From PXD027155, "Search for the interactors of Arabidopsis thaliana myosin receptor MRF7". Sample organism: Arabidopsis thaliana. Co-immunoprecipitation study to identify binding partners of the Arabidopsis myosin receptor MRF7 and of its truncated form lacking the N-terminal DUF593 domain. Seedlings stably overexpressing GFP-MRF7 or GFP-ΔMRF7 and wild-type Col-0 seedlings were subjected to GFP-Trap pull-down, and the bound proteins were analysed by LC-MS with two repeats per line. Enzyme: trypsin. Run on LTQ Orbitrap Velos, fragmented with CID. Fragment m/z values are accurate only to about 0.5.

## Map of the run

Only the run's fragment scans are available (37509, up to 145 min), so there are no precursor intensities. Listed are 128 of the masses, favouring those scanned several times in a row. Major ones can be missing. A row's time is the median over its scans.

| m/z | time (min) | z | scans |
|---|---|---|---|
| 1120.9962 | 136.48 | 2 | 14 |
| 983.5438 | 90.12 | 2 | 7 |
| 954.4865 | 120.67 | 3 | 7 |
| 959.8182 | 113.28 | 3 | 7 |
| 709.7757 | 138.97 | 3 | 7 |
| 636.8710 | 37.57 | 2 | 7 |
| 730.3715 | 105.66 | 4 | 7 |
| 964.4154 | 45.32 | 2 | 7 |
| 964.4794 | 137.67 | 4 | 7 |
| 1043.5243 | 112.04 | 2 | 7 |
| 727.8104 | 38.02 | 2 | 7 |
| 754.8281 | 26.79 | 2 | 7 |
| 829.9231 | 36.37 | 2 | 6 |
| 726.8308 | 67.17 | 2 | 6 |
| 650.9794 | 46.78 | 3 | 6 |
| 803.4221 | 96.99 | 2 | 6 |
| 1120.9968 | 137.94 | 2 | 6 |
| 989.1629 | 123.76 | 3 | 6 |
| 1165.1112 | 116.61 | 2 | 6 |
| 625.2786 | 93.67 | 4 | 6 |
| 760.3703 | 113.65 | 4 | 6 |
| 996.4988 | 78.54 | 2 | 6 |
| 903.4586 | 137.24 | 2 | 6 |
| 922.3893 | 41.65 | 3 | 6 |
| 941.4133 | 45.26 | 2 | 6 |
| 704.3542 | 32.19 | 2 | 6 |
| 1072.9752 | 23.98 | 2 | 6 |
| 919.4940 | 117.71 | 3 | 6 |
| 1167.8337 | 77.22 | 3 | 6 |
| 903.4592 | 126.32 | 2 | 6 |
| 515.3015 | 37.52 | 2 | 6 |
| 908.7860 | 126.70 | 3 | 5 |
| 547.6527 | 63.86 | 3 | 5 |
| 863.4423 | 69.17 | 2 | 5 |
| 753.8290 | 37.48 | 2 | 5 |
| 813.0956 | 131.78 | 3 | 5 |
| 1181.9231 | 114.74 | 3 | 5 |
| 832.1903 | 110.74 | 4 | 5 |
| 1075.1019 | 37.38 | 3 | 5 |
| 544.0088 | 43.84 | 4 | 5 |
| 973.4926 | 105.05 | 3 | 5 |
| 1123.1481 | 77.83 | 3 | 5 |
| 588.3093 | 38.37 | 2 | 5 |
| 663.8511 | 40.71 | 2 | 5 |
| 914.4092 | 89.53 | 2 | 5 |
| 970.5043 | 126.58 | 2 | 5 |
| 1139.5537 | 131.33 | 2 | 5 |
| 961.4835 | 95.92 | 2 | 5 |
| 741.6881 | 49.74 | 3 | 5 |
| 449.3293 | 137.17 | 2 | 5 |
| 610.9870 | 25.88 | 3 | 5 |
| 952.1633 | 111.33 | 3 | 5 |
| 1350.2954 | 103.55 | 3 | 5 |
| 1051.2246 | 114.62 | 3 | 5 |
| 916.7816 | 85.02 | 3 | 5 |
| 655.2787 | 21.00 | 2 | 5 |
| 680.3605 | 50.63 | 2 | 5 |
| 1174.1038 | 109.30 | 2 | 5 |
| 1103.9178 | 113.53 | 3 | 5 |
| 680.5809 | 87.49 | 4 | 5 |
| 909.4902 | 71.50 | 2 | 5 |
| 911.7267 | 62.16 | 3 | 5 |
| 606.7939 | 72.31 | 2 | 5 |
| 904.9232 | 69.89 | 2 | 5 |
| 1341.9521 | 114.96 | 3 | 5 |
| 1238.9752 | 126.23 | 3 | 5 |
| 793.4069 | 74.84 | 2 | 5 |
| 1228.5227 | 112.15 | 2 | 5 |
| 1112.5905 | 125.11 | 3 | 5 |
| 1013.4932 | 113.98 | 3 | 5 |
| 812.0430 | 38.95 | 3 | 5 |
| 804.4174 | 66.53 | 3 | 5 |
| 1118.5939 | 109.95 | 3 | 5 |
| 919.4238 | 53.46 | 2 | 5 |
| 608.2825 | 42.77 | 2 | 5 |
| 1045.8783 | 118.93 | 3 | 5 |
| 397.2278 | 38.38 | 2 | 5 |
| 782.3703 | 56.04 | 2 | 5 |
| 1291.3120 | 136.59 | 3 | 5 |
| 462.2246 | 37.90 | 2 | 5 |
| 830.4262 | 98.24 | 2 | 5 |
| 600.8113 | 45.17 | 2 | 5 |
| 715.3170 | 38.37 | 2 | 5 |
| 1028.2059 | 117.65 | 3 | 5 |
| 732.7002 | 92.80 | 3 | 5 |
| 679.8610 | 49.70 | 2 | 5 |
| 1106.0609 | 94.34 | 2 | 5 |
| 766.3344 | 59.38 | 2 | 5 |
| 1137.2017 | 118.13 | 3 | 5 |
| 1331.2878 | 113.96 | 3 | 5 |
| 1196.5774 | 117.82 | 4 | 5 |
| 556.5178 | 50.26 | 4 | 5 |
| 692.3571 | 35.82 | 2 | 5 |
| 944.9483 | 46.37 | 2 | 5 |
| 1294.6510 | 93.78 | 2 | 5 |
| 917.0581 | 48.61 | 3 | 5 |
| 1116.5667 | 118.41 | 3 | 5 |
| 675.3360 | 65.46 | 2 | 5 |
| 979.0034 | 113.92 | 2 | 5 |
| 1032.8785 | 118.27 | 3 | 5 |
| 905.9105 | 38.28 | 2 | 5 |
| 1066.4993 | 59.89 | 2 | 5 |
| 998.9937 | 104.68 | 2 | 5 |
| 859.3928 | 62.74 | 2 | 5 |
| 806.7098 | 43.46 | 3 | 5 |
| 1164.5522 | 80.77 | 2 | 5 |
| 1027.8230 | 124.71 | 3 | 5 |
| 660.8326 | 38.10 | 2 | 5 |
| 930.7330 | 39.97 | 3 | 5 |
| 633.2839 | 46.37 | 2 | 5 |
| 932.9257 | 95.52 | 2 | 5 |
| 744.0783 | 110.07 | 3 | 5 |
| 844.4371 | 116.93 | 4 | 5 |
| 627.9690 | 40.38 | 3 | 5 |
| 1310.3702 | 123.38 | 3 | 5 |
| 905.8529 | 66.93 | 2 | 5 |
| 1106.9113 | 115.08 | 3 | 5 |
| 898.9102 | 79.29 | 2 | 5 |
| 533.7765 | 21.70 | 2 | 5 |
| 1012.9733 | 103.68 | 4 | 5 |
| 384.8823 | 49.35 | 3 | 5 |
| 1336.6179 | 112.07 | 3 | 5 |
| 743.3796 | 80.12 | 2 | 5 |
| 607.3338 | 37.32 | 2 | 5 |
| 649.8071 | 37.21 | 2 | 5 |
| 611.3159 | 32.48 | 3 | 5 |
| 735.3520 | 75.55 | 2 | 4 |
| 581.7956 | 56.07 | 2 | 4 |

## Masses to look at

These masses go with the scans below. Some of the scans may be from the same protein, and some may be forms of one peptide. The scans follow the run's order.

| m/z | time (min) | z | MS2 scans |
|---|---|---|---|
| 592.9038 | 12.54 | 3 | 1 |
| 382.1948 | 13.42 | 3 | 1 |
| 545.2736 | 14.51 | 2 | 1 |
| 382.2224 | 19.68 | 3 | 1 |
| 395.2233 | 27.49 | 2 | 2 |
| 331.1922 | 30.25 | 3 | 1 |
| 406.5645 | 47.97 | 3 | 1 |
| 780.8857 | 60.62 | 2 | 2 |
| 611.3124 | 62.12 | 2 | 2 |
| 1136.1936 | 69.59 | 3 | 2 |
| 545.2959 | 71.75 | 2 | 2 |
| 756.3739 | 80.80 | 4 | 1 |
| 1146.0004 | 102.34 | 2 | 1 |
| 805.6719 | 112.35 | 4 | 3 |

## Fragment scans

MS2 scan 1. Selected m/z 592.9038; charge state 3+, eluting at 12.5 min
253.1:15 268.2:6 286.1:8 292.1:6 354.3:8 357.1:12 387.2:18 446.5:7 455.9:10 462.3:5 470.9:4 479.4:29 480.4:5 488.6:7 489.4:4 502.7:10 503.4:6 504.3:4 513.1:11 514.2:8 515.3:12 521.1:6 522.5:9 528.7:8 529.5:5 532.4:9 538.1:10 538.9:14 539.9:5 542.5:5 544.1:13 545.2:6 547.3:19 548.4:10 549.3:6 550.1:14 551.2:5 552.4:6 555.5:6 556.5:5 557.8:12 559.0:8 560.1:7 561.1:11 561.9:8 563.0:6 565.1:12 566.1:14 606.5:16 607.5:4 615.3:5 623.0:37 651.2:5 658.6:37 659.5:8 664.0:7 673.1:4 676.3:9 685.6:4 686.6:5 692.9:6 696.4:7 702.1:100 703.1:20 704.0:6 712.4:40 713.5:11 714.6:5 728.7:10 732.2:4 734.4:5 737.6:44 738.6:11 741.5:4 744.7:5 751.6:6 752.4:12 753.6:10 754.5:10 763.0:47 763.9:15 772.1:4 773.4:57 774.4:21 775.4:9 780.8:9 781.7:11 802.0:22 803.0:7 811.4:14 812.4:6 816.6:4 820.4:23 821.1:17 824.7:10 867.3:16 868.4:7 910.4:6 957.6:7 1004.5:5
What it could be:
1) HDTPDGEDHPEC(+57.02)PDR | 99%
Protein: Histone deacetylase 5 (HDA5, Q8RX28)
Peaks accounted for: 387.2 y3, 547.3 y4, 676.3 y5, 773.4 y6, 910.4 y7, 455.9 y7^2+, 606.5 y10^2+, 664.0 y11^2+, 712.4 y12^2+, 763.0 y13^2+, 820.4 y14^2+, 253.1 b2, 752.4 b7, 867.3 b8, 502.7 b9^2+, 802.0 b14^2+, 774.4 y6 isotope, 868.4 b8 isotope

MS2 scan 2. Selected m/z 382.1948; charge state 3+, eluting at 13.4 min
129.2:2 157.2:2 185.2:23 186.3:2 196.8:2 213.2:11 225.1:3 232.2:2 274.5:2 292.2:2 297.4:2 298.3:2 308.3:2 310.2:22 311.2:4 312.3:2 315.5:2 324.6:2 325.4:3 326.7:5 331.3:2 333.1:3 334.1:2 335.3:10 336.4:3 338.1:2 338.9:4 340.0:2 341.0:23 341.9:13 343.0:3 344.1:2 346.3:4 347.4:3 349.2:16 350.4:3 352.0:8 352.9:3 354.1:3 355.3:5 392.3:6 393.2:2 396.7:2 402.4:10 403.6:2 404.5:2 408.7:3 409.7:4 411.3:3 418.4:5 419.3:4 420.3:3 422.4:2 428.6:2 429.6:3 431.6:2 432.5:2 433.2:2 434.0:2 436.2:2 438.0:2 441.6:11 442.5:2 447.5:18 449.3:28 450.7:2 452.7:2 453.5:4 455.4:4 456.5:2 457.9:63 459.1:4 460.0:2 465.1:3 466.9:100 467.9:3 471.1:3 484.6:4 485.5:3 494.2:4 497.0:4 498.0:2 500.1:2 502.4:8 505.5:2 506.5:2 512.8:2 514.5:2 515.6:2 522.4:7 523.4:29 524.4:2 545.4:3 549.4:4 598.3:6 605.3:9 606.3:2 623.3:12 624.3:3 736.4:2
What it could be:
1) VIESGHPDYK | 99%
Protein: NADP-dependent alkenal double bond reductase P2 (P2, Q39173)
Peaks accounted for: 310.2 y2, 402.4 y7^2+, 466.9 y8^2+, 523.4 y9^2+, 349.2 y9^3+, 213.2 b2, 623.3 b6, 457.9 y8-H2O^2+, 605.3 b6-H2O, 185.2 a2, 606.3 b6-H2O isotope, 624.3 b6 isotope

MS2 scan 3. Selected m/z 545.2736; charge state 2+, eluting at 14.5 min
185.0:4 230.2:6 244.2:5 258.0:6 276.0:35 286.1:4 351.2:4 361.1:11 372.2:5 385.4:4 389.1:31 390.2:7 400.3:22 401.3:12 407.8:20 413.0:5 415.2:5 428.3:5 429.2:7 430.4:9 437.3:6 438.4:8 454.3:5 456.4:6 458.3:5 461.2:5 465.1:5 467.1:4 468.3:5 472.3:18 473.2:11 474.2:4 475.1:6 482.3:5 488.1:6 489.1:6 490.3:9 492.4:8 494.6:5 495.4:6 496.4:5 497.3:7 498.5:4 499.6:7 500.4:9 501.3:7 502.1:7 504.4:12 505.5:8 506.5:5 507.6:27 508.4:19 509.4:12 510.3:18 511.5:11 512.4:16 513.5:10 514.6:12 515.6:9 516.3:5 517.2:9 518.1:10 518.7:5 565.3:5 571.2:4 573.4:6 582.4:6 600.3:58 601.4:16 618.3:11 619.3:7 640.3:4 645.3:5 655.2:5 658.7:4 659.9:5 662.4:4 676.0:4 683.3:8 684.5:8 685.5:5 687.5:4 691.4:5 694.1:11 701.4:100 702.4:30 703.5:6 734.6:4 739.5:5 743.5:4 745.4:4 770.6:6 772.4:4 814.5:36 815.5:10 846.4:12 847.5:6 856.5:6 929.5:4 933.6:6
What it could be:
1) C(+57.02)DITAERPK | 99%
Protein: Glutathione S-transferase L3 (GSTL3, Q9LZ06)
Peaks accounted for: 244.2 y2, 400.3 y3, 600.3 y5, 701.4 y6, 814.5 y7, 407.8 y7^2+, 929.5 y8, 276.0 b2, 389.1 b3, 490.3 b4, 846.4 b7, 582.4 y5-H2O, 683.3 y6-H2O, 258.0 b2-H2O, 361.1 a3, 472.3 b4-H2O or b8^2+, 390.2 b3 isotope, 601.4 y5 isotope, 702.4 y6 isotope, 815.5 y7 isotope, 847.5 b7 isotope

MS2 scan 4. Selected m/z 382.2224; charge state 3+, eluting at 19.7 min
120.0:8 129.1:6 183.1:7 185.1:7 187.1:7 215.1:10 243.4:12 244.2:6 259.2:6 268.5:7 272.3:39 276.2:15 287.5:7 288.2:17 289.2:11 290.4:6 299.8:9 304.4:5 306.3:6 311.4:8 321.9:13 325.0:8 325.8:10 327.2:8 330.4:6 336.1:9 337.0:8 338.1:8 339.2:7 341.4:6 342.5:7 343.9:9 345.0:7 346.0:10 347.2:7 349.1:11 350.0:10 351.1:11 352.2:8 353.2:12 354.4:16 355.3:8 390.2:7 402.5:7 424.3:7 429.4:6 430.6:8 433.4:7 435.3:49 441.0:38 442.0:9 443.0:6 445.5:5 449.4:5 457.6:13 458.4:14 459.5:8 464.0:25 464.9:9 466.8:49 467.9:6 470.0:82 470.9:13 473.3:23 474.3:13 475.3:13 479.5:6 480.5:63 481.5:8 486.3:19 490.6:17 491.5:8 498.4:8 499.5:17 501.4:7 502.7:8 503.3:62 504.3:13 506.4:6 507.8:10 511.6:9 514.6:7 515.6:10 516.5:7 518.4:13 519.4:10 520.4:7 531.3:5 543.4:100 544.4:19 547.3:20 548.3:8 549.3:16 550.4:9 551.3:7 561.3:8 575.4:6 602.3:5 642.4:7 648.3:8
What it could be:
1) FQNLVGGGKPK | 99%
Protein: Haloacid dehalogenase-like hydrolase domain-containing protein At4g39970 (At4g39970, Q680K2)
Peaks accounted for: 429.4 y4, 543.4 y6, 272.3 y6^2+, 321.9 y7^2+, 435.3 y9^2+, 499.5 y10^2+, 276.2 b2, 390.2 b3, 503.3 b4, 602.3 b5, 486.3 y5 or b4-NH3, 504.3 b4 isotope, 544.4 y6 isotope

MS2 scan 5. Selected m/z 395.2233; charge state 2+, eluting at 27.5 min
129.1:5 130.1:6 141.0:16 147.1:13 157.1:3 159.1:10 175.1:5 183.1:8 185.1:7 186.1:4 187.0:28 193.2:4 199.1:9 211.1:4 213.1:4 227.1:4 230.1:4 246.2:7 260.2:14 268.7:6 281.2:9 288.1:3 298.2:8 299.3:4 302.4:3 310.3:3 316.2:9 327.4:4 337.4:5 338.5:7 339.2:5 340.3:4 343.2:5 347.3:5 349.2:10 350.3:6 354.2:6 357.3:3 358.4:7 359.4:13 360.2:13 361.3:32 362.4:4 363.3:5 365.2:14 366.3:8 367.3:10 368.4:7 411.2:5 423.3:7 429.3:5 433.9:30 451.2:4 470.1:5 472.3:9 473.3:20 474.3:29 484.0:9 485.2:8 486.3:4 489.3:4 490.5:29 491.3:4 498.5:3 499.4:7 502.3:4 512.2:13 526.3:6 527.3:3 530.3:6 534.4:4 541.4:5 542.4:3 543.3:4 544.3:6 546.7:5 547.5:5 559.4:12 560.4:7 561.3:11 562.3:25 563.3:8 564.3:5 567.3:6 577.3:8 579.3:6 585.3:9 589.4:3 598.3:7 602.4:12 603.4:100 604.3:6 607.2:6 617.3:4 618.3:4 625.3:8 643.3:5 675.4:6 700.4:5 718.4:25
What it could be:
1) ADELTLK | 95%
Protein: Protein disulfide-isomerase like 2-1 (PDIL2-1, O22263)
Peaks accounted for: 147.1 y1, 260.2 y2, 361.3 y3, 474.3 y4, 603.4 y5, 718.4 y6, 187.0 b2, 316.2 b3, 429.3 b4, 530.3 b5, 643.3 b6, 129.1 y1-H2O, 130.1 y1-NH3, 343.2 y3-H2O, 585.3 y5-H2O, 700.4 y6-H2O, 298.2 b3-H2O, 512.2 b5-H2O, 625.3 b6-H2O, 159.1 a2, 288.1 a3, 362.4 y3 isotope, 604.3 y5 isotope

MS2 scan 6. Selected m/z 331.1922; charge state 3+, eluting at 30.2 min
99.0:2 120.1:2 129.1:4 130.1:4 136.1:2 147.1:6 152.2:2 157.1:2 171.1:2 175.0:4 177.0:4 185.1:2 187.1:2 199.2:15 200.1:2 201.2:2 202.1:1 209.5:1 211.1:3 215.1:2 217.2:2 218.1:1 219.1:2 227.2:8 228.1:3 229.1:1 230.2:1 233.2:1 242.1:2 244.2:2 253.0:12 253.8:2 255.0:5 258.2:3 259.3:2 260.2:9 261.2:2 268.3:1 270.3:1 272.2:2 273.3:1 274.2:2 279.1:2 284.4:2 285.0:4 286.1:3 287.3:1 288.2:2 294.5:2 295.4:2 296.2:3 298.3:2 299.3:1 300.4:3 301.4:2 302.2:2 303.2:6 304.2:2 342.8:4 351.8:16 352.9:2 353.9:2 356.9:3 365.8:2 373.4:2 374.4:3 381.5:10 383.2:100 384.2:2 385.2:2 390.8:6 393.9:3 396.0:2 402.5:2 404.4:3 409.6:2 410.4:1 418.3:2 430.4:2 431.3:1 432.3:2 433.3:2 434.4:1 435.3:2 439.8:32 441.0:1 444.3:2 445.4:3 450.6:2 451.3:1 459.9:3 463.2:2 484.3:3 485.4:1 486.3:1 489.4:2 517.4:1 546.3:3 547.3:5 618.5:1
What it could be:
1) LLFAEDRK | 99%
Protein: Rhodanese-like domain-containing protein 4, chloroplastic (STR4, Q9M158)
Peaks accounted for: 147.1 y1, 303.2 y2, 418.3 y3, 547.3 y4, 383.2 y6^2+, 439.8 y7^2+, 227.2 b2, 445.4 b4, 199.2 a2

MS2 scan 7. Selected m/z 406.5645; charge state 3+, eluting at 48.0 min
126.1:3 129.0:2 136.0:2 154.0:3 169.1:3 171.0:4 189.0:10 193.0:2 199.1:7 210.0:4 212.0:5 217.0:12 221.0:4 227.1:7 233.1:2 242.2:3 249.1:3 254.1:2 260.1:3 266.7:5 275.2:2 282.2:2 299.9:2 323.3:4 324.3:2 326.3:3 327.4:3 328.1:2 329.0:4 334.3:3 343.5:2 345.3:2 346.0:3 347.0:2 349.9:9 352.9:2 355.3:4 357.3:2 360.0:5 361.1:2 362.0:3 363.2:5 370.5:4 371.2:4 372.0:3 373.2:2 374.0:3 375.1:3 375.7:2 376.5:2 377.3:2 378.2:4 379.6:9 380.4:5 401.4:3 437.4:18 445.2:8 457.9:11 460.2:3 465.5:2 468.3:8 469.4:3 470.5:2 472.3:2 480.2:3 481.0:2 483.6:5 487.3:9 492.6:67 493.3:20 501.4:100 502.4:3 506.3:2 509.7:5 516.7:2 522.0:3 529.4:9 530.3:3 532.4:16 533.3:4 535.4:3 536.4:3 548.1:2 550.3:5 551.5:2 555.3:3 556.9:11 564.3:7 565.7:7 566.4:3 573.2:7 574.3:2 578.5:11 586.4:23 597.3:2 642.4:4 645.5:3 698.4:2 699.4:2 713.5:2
What it could be:
1) SEQDLLSGIKK | 99%
Protein: Glycerol-3-phosphate acyltransferase, chloroplastic (ATS1, Q43307)
Peaks accounted for: 445.2 y4, 532.4 y5, 645.5 y6, 379.6 y7^2+, 437.4 y8^2+, 501.4 y9^2+, 217.0 b2, 573.2 b5, 556.9 y10-H2O^2+, 189.0 a2, 492.6 y9-H2O^2+ or y9-NH3^2+, 533.3 y5 isotope, 574.3 b5 isotope

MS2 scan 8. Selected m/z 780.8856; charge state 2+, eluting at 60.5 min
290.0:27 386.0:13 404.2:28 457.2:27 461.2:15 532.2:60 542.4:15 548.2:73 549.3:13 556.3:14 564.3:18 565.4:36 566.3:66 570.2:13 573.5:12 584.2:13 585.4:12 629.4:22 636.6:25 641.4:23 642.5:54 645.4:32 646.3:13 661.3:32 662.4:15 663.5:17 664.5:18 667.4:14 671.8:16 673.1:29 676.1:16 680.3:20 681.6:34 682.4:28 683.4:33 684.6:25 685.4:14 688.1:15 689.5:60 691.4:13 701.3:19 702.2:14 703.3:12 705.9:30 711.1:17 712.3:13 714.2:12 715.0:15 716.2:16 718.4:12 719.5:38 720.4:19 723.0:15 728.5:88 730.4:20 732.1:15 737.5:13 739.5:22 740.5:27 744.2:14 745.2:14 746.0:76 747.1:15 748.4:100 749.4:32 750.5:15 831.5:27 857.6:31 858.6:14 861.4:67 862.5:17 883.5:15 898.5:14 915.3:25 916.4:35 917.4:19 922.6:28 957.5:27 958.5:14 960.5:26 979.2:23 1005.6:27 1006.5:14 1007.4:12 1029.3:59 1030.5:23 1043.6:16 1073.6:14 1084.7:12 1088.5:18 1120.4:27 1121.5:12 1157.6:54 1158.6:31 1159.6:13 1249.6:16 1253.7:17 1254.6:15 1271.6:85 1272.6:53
What it could be:
1) VVIEDC(+71.04)GELKNPSS | 90%
Protein: Peptidyl-prolyl cis-trans isomerase CYP19-3 (CYP19-3, Q38867)
Peaks accounted for: 290.0 y3, 404.2 y4, 532.2 y5, 645.4 y6, 831.5 y8, 1005.6 y9, 1120.4 y10, 1249.6 y11, 556.3 b5, 730.4 b6, 916.4 b8, 1029.3 b9, 1157.6 b10, 1271.6 b11, 728.5 b13^2+, 646.3 y6 isotope, 917.4 b8 isotope, 1006.5 y9 isotope, 1030.5 b9 isotope, 1121.5 y10 isotope, 1158.6 b10 isotope, 1272.6 b11 isotope

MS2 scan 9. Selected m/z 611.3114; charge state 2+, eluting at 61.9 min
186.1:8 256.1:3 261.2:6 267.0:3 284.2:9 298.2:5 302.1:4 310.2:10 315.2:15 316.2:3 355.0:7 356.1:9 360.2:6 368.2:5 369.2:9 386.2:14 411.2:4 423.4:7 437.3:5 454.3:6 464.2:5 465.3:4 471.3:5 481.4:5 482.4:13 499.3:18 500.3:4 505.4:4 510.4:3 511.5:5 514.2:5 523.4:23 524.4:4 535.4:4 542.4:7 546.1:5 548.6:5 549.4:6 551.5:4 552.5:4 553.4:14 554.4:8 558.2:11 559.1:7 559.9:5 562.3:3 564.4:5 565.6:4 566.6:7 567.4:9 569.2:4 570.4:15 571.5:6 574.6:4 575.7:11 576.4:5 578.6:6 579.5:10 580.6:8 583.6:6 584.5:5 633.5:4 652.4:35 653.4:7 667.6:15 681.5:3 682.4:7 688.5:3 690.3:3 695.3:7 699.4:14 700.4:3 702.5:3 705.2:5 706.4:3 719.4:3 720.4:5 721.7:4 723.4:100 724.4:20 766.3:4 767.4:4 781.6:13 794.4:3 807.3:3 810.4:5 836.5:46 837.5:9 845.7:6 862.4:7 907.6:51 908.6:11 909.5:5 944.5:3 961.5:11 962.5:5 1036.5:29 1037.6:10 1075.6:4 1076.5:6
What it could be:
1) NAEALAEYVNK | 99%
Protein: Protein disulfide-isomerase like 2-1 (PDIL2-1, O22263)
Peaks accounted for: 261.2 y2, 360.2 y3, 523.4 y4, 652.4 y5, 723.4 y6, 836.5 y7, 907.6 y8, 1036.5 y9, 186.1 b2, 315.2 b3, 386.2 b4, 499.3 b5, 570.4 b6, 699.4 b7, 862.4 b8, 961.5 b9, 1075.6 b10, 505.4 y4-H2O, 298.2 b3-NH3, 368.2 b4-H2O, 369.2 b4-NH3, 481.4 b5-H2O, 482.4 b5-NH3, 553.4 b6-NH3, 682.4 b7-NH3, 944.5 b9-NH3, 471.3 a5, 542.4 a6, 500.3 b5 isotope, 524.4 y4 isotope, 571.5 b6 isotope, 653.4 y5 isotope, 700.4 b7 isotope, 724.4 y6 isotope, 837.5 y7 isotope, 908.6 y8 isotope, 962.5 b9 isotope, 1037.6 y9 isotope

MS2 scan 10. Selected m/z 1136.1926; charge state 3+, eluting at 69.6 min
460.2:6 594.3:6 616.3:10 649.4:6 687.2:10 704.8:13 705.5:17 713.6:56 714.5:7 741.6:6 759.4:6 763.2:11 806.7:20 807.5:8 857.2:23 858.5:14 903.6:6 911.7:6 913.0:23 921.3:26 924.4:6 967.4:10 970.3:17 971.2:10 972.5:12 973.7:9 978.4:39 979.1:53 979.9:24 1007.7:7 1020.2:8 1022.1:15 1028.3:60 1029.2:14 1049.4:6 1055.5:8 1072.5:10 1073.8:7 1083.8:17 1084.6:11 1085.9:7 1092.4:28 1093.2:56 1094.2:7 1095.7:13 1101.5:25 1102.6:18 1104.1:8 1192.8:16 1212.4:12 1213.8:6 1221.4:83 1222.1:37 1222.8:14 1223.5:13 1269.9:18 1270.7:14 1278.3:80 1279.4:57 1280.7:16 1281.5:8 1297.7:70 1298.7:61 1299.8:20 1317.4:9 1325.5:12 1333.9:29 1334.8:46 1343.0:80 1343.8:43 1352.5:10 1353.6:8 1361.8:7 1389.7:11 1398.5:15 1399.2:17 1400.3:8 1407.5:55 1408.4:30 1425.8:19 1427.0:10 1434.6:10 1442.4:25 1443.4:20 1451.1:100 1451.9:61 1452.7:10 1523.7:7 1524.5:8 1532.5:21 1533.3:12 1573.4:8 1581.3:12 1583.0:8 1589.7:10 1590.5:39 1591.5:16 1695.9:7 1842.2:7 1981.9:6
What it could be:
1) VEDYSEENGEAEVDQTSVKPVENGNANNLQK | 99%
Protein: ABC transporter C family member 1 (ABCC1, Q9C8G9)
Peaks accounted for: 616.3 y5, 687.2 y6, 858.5 y8, 972.5 y9, 1101.5 y10, 1297.7 y12, 649.4 y12^2+, 1425.8 y13, 713.6 y13^2+, 763.2 y14^2+, 806.7 y15^2+, 857.2 y16^2+, 921.3 y17^2+, 978.4 y18^2+, 1028.3 y19^2+, 1192.8 y22^2+, 1221.4 y23^2+, 1278.3 y24^2+, 1343.0 y25^2+, 1407.5 y26^2+, 1451.1 y27^2+, 1532.5 y28^2+, 1022.1 y28^3+, 1589.7 y29^2+, 594.3 b5, 1223.5 b11, 1352.5 b12, 1981.9 b18, 1055.5 b19^2+, 1104.1 b20^2+, 1280.7 y12-NH3, 1695.9 y16-NH3, 1434.6 b13-NH3, 1102.6 y10 isotope, 1281.5 y12-NH3 isotope, 1298.7 y12 isotope, 1353.6 b12 isotope

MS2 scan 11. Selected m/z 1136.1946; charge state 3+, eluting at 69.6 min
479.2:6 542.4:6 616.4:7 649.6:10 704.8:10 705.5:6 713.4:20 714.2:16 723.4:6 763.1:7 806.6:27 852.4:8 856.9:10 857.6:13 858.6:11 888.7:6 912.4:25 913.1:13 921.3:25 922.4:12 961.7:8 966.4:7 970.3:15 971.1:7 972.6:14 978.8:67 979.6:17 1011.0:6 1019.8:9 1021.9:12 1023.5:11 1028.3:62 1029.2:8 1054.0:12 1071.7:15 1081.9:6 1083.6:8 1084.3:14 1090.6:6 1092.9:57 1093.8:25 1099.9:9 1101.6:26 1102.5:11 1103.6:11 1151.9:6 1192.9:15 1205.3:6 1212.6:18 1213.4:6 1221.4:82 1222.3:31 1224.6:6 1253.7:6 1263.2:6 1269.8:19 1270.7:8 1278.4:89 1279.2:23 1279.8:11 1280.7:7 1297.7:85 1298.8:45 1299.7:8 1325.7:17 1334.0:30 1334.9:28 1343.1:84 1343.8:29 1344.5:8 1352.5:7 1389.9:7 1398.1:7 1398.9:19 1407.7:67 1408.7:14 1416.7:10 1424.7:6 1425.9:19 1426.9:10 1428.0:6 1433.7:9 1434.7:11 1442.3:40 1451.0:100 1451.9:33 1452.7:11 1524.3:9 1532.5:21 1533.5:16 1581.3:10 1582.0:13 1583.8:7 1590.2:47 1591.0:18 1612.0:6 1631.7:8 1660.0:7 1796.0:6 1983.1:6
The same precursor as scan 10 and at about the same time. Shared peaks include scan 10's y19^2+, y22^2+, y23^2+, y24^2+, y25^2+, y27^2+, y28^2+ and y28^3+.
What it could be:
1) VEDYSEENGEAEVDQTSVKPVENGNANNLQK | 99%
Protein: ABC transporter C family member 1 (ABCC1, Q9C8G9)
Peaks accounted for: 616.4 y5, 972.6 y9, 1101.6 y10, 1297.7 y12, 649.6 y12^2+, 1425.9 y13, 713.4 y13^2+, 763.1 y14^2+, 1612.0 y15, 806.6 y15^2+, 856.9 y16^2+, 921.3 y17^2+, 978.8 y18^2+, 1028.3 y19^2+, 1092.9 y20^2+, 1192.9 y22^2+, 1221.4 y23^2+, 1278.4 y24^2+, 1343.1 y25^2+, 1451.0 y27^2+, 1532.5 y28^2+, 1021.9 y28^3+, 723.4 b6, 852.4 b7, 966.4 b8, 1023.5 b9, 1352.5 b12, 1433.7 b13-H2O, 479.2 a4, 1083.6 y10-H2O or y20-H2O^2+, 1102.5 y10 isotope, 1298.8 y12 isotope, 1426.9 y13 isotope

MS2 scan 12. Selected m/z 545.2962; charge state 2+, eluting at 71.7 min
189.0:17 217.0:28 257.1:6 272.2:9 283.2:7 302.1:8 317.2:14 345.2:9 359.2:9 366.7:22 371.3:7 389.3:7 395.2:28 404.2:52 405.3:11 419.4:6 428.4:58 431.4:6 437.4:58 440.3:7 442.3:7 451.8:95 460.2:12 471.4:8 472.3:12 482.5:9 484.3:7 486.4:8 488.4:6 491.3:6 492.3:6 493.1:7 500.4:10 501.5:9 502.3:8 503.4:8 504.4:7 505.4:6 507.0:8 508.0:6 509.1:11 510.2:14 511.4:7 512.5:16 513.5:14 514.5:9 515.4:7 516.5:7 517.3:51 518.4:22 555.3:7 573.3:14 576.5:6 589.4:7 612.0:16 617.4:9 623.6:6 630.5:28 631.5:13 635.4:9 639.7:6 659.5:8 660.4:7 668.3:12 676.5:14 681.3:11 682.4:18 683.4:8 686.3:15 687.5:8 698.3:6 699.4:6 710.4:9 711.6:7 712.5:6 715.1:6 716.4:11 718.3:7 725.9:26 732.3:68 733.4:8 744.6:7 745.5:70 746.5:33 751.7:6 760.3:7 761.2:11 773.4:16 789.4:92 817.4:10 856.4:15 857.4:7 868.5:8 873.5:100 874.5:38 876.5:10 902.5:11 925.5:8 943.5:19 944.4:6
Relative to scan 7, the neutral mass is about 128.09 Da lighter. Recurring here: scan 7's b2 and b5. Shifted by that mass, divided by the ion's charge: scan 7's y4 to 317.2 (y3 here), y5 to 404.2 (y4 here), y6 to 517.3 (y5 here), y9^2+ to 437.4 (y8^2+ here).
What it could be:
1) SEQDLLSGIK | 99%
Protein: Glycerol-3-phosphate acyltransferase, chloroplastic (ATS1, Q43307)
Peaks accounted for: 317.2 y3, 404.2 y4, 517.3 y5, 630.5 y6, 745.5 y7, 873.5 y8, 437.4 y8^2+, 217.0 b2, 345.2 b3, 460.2 b4, 573.3 b5, 686.3 b6, 773.4 b7, 943.5 b9, 856.4 y8-NH3, 442.3 b4-H2O, 555.3 b5-H2O, 668.3 b6-H2O, 925.5 b9-H2O, 189.0 a2, 405.3 y4 isotope, 518.4 y5 isotope, 631.5 y6 isotope, 687.5 b6 isotope, 746.5 y7 isotope, 857.4 y8-NH3 isotope, 874.5 y8 isotope, 944.4 b9 isotope

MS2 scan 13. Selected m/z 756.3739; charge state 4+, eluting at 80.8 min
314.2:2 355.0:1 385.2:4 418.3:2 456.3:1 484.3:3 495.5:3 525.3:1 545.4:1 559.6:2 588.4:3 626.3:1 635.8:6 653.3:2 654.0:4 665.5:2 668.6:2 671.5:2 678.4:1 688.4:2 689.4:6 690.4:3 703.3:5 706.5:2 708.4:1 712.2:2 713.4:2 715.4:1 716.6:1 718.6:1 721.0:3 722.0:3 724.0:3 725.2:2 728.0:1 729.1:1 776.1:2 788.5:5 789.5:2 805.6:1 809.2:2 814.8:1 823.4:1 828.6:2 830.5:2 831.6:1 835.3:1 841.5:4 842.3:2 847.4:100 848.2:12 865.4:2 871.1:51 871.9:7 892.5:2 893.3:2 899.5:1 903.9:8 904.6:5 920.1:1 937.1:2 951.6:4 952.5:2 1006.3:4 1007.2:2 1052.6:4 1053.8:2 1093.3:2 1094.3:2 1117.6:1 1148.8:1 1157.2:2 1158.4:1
What it could be:
1) VDVVAPEQC(+71.04)PEEGRLPDAGPPSPADHLR | 85%
Protein: L-ascorbate peroxidase T, chloroplastic (APXT, Q42593)
Peaks accounted for: 495.5 y9^2+, 722.0 y14^2+, 1006.3 y19^2+, 1093.3 y20^2+, 871.1 y24^3+, 903.9 y25^3+, 484.3 b5, 847.4 b15^2+ or y23^3+

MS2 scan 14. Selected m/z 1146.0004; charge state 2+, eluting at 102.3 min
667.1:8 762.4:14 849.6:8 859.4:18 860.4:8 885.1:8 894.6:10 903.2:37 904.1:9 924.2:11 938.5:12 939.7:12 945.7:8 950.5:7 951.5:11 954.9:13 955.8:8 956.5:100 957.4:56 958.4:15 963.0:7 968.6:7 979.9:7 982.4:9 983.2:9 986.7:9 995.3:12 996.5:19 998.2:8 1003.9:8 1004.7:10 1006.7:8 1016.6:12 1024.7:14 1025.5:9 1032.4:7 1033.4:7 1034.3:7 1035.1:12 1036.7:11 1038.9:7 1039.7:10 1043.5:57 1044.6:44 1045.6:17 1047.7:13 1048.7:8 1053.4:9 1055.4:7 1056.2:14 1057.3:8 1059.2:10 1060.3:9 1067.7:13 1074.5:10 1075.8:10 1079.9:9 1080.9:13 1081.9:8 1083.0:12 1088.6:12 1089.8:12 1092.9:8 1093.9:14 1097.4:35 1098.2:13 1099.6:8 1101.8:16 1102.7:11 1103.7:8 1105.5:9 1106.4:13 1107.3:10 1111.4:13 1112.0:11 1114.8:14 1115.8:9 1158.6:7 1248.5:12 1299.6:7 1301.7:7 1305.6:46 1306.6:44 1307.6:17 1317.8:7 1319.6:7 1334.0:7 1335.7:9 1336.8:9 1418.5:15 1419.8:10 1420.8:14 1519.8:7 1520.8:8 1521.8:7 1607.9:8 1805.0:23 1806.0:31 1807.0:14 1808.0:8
What it could be:
1) ENGWPTSTIFDSPPQNDDDR | 99%
Protein: Haloacid dehalogenase-like hydrolase domain-containing protein At4g39970 (At4g39970, Q680K2)
Peaks accounted for: 762.4 y6, 859.4 y7, 956.5 y8, 1043.5 y9, 1158.6 y10, 1305.6 y11, 1519.8 y13, 1805.0 y16, 903.2 y16^2+, 1024.7 y18^2+, 1248.5 b11, 1335.7 b12, 968.6 b9-H2O, 860.4 y7 isotope, 957.4 y8 isotope, 1044.6 y9 isotope, 1306.6 y11 isotope, 1336.8 b12 isotope, 1806.0 y16 isotope

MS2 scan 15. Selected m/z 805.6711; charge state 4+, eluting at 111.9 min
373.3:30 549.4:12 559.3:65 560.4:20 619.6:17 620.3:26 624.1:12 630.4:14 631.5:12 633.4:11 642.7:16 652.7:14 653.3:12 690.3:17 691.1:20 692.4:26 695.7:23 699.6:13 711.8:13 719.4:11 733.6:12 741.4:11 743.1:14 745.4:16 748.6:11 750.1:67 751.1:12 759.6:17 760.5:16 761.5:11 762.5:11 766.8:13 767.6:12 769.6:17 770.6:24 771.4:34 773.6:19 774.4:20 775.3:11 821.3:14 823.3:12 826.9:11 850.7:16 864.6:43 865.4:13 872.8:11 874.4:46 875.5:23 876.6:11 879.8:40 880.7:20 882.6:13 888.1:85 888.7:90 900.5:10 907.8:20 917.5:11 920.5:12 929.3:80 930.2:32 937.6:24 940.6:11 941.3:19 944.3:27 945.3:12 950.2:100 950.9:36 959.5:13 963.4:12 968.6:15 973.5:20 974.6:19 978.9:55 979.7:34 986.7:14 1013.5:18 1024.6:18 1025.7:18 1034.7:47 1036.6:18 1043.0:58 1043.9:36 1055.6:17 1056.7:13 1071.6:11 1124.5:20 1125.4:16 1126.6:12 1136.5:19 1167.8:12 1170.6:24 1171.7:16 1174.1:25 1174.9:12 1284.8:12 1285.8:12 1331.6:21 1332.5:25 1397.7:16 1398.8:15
What it could be:
1) IPVLVHNGKPVC(+57.02)ESLNVVQYVDEAWPEK | 99%
Protein: Glutathione S-transferase U20 (GSTU20, Q8L7C9)
Peaks accounted for: 373.3 y3, 559.3 y4, 630.4 y5, 759.6 y6, 874.4 y7, 973.5 y8, 1136.5 y9, 888.7 y15^2+, 773.6 b7, 1055.6 b10, 879.8 b16^2+, 929.3 b17^2+, 978.9 b18^2+, 1043.0 b19^2+, 750.1 b20^3+, 864.6 b23^3+, 888.1 b24^3+, 950.2 b25^3+, 741.4 y6-H2O, 940.6 b9-H2O, 560.4 y4 isotope, 875.5 y7 isotope, 1056.7 b10 isotope

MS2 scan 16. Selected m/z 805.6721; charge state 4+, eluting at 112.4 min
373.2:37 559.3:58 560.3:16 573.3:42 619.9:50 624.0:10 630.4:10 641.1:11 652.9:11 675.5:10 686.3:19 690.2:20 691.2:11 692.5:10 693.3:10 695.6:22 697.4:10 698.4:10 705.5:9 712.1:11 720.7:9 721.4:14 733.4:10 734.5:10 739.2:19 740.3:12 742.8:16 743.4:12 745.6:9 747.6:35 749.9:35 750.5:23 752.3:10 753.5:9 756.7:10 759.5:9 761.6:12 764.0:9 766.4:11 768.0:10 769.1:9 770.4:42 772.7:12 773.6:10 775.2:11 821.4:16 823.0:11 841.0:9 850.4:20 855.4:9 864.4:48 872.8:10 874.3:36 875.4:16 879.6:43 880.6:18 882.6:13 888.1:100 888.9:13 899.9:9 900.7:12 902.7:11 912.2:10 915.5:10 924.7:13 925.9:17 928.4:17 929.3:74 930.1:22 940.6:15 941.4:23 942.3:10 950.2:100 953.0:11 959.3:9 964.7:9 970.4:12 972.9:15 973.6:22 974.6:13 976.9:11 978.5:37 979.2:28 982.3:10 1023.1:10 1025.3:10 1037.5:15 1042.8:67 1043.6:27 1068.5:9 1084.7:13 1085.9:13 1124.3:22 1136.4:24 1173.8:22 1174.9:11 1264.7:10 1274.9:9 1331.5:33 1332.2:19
Same precursor as scan 15. Shared peaks include scan 15's b25^3+, y3, y4, y5, y6, y7, y8 and y9.
What it could be:
1) IPVLVHNGKPVC(+57.02)ESLNVVQYVDEAWPEK | 99%
Protein: Glutathione S-transferase U20 (GSTU20, Q8L7C9)
Peaks accounted for: 373.2 y3, 559.3 y4, 630.4 y5, 759.5 y6, 874.3 y7, 973.6 y8, 1136.4 y9, 1264.7 y10, 879.6 b16^2+, 929.3 b17^2+, 619.9 b17^3+, 978.5 b18^2+, 1042.8 b19^2+, 1124.3 b20^2+, 749.9 b20^3+, 1173.8 b21^2+, 864.4 b23^3+, 1331.5 b24^2+, 888.1 b24^3+, 950.2 b25^3+, 940.6 b9-H2O, 560.3 y4 isotope, 875.4 y7 isotope, 974.6 y8 isotope

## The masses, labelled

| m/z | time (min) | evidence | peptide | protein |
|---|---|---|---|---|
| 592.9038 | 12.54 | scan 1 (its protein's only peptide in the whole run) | HDTPDGEDHPEC(+57.02)PDR | HDA5 (rests on one peptide) |
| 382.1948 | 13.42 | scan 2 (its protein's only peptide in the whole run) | VIESGHPDYK | P2 (rests on one peptide) |
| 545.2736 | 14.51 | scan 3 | C(+57.02)DITAERPK | GSTL3 |
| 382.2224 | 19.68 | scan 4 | FQNLVGGGKPK | At4g39970 |
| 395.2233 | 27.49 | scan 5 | ADELTLK | PDIL2-1 |
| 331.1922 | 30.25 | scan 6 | LLFAEDRK | STR4 |
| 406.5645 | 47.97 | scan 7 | SEQDLLSGIKK | ATS1 |
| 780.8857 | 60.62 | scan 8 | VVIEDC(+71.04)GELKNPSS | CYP19-3 |
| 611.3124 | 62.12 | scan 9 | NAEALAEYVNK | PDIL2-1 |
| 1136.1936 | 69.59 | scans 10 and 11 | VEDYSEENGEAEVDQTSVKPVENGNANNLQK | ABCC1 |
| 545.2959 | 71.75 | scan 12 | SEQDLLSGIK | ATS1 |
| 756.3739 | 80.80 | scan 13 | VDVVAPEQC(+71.04)PEEGRLPDAGPPSPADHLR | APXT |
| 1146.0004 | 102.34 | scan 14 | ENGWPTSTIFDSPPQNDDDR | At4g39970 |
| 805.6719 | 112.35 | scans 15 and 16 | IPVLVHNGKPVC(+57.02)ESLNVVQYVDEAWPEK | GSTU20 |

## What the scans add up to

- Scans 4 and 14: 2 peptides of Haloacid dehalogenase-like hydrolase domain-containing protein At4g39970 (At4g39970, Q680K2). These scans cover residues 114-124 and 131-150 of its 316 residues.
- Scans 5 and 9: 2 peptides of Protein disulfide-isomerase like 2-1 (PDIL2-1, O22263). These scans cover residues 118-128 and 344-350 of its 361 residues.
- Scans 7 and 12: 2 peptides of Glycerol-3-phosphate acyltransferase, chloroplastic (ATS1, Q43307). These scans cover residues 103-113 of its 459 residues.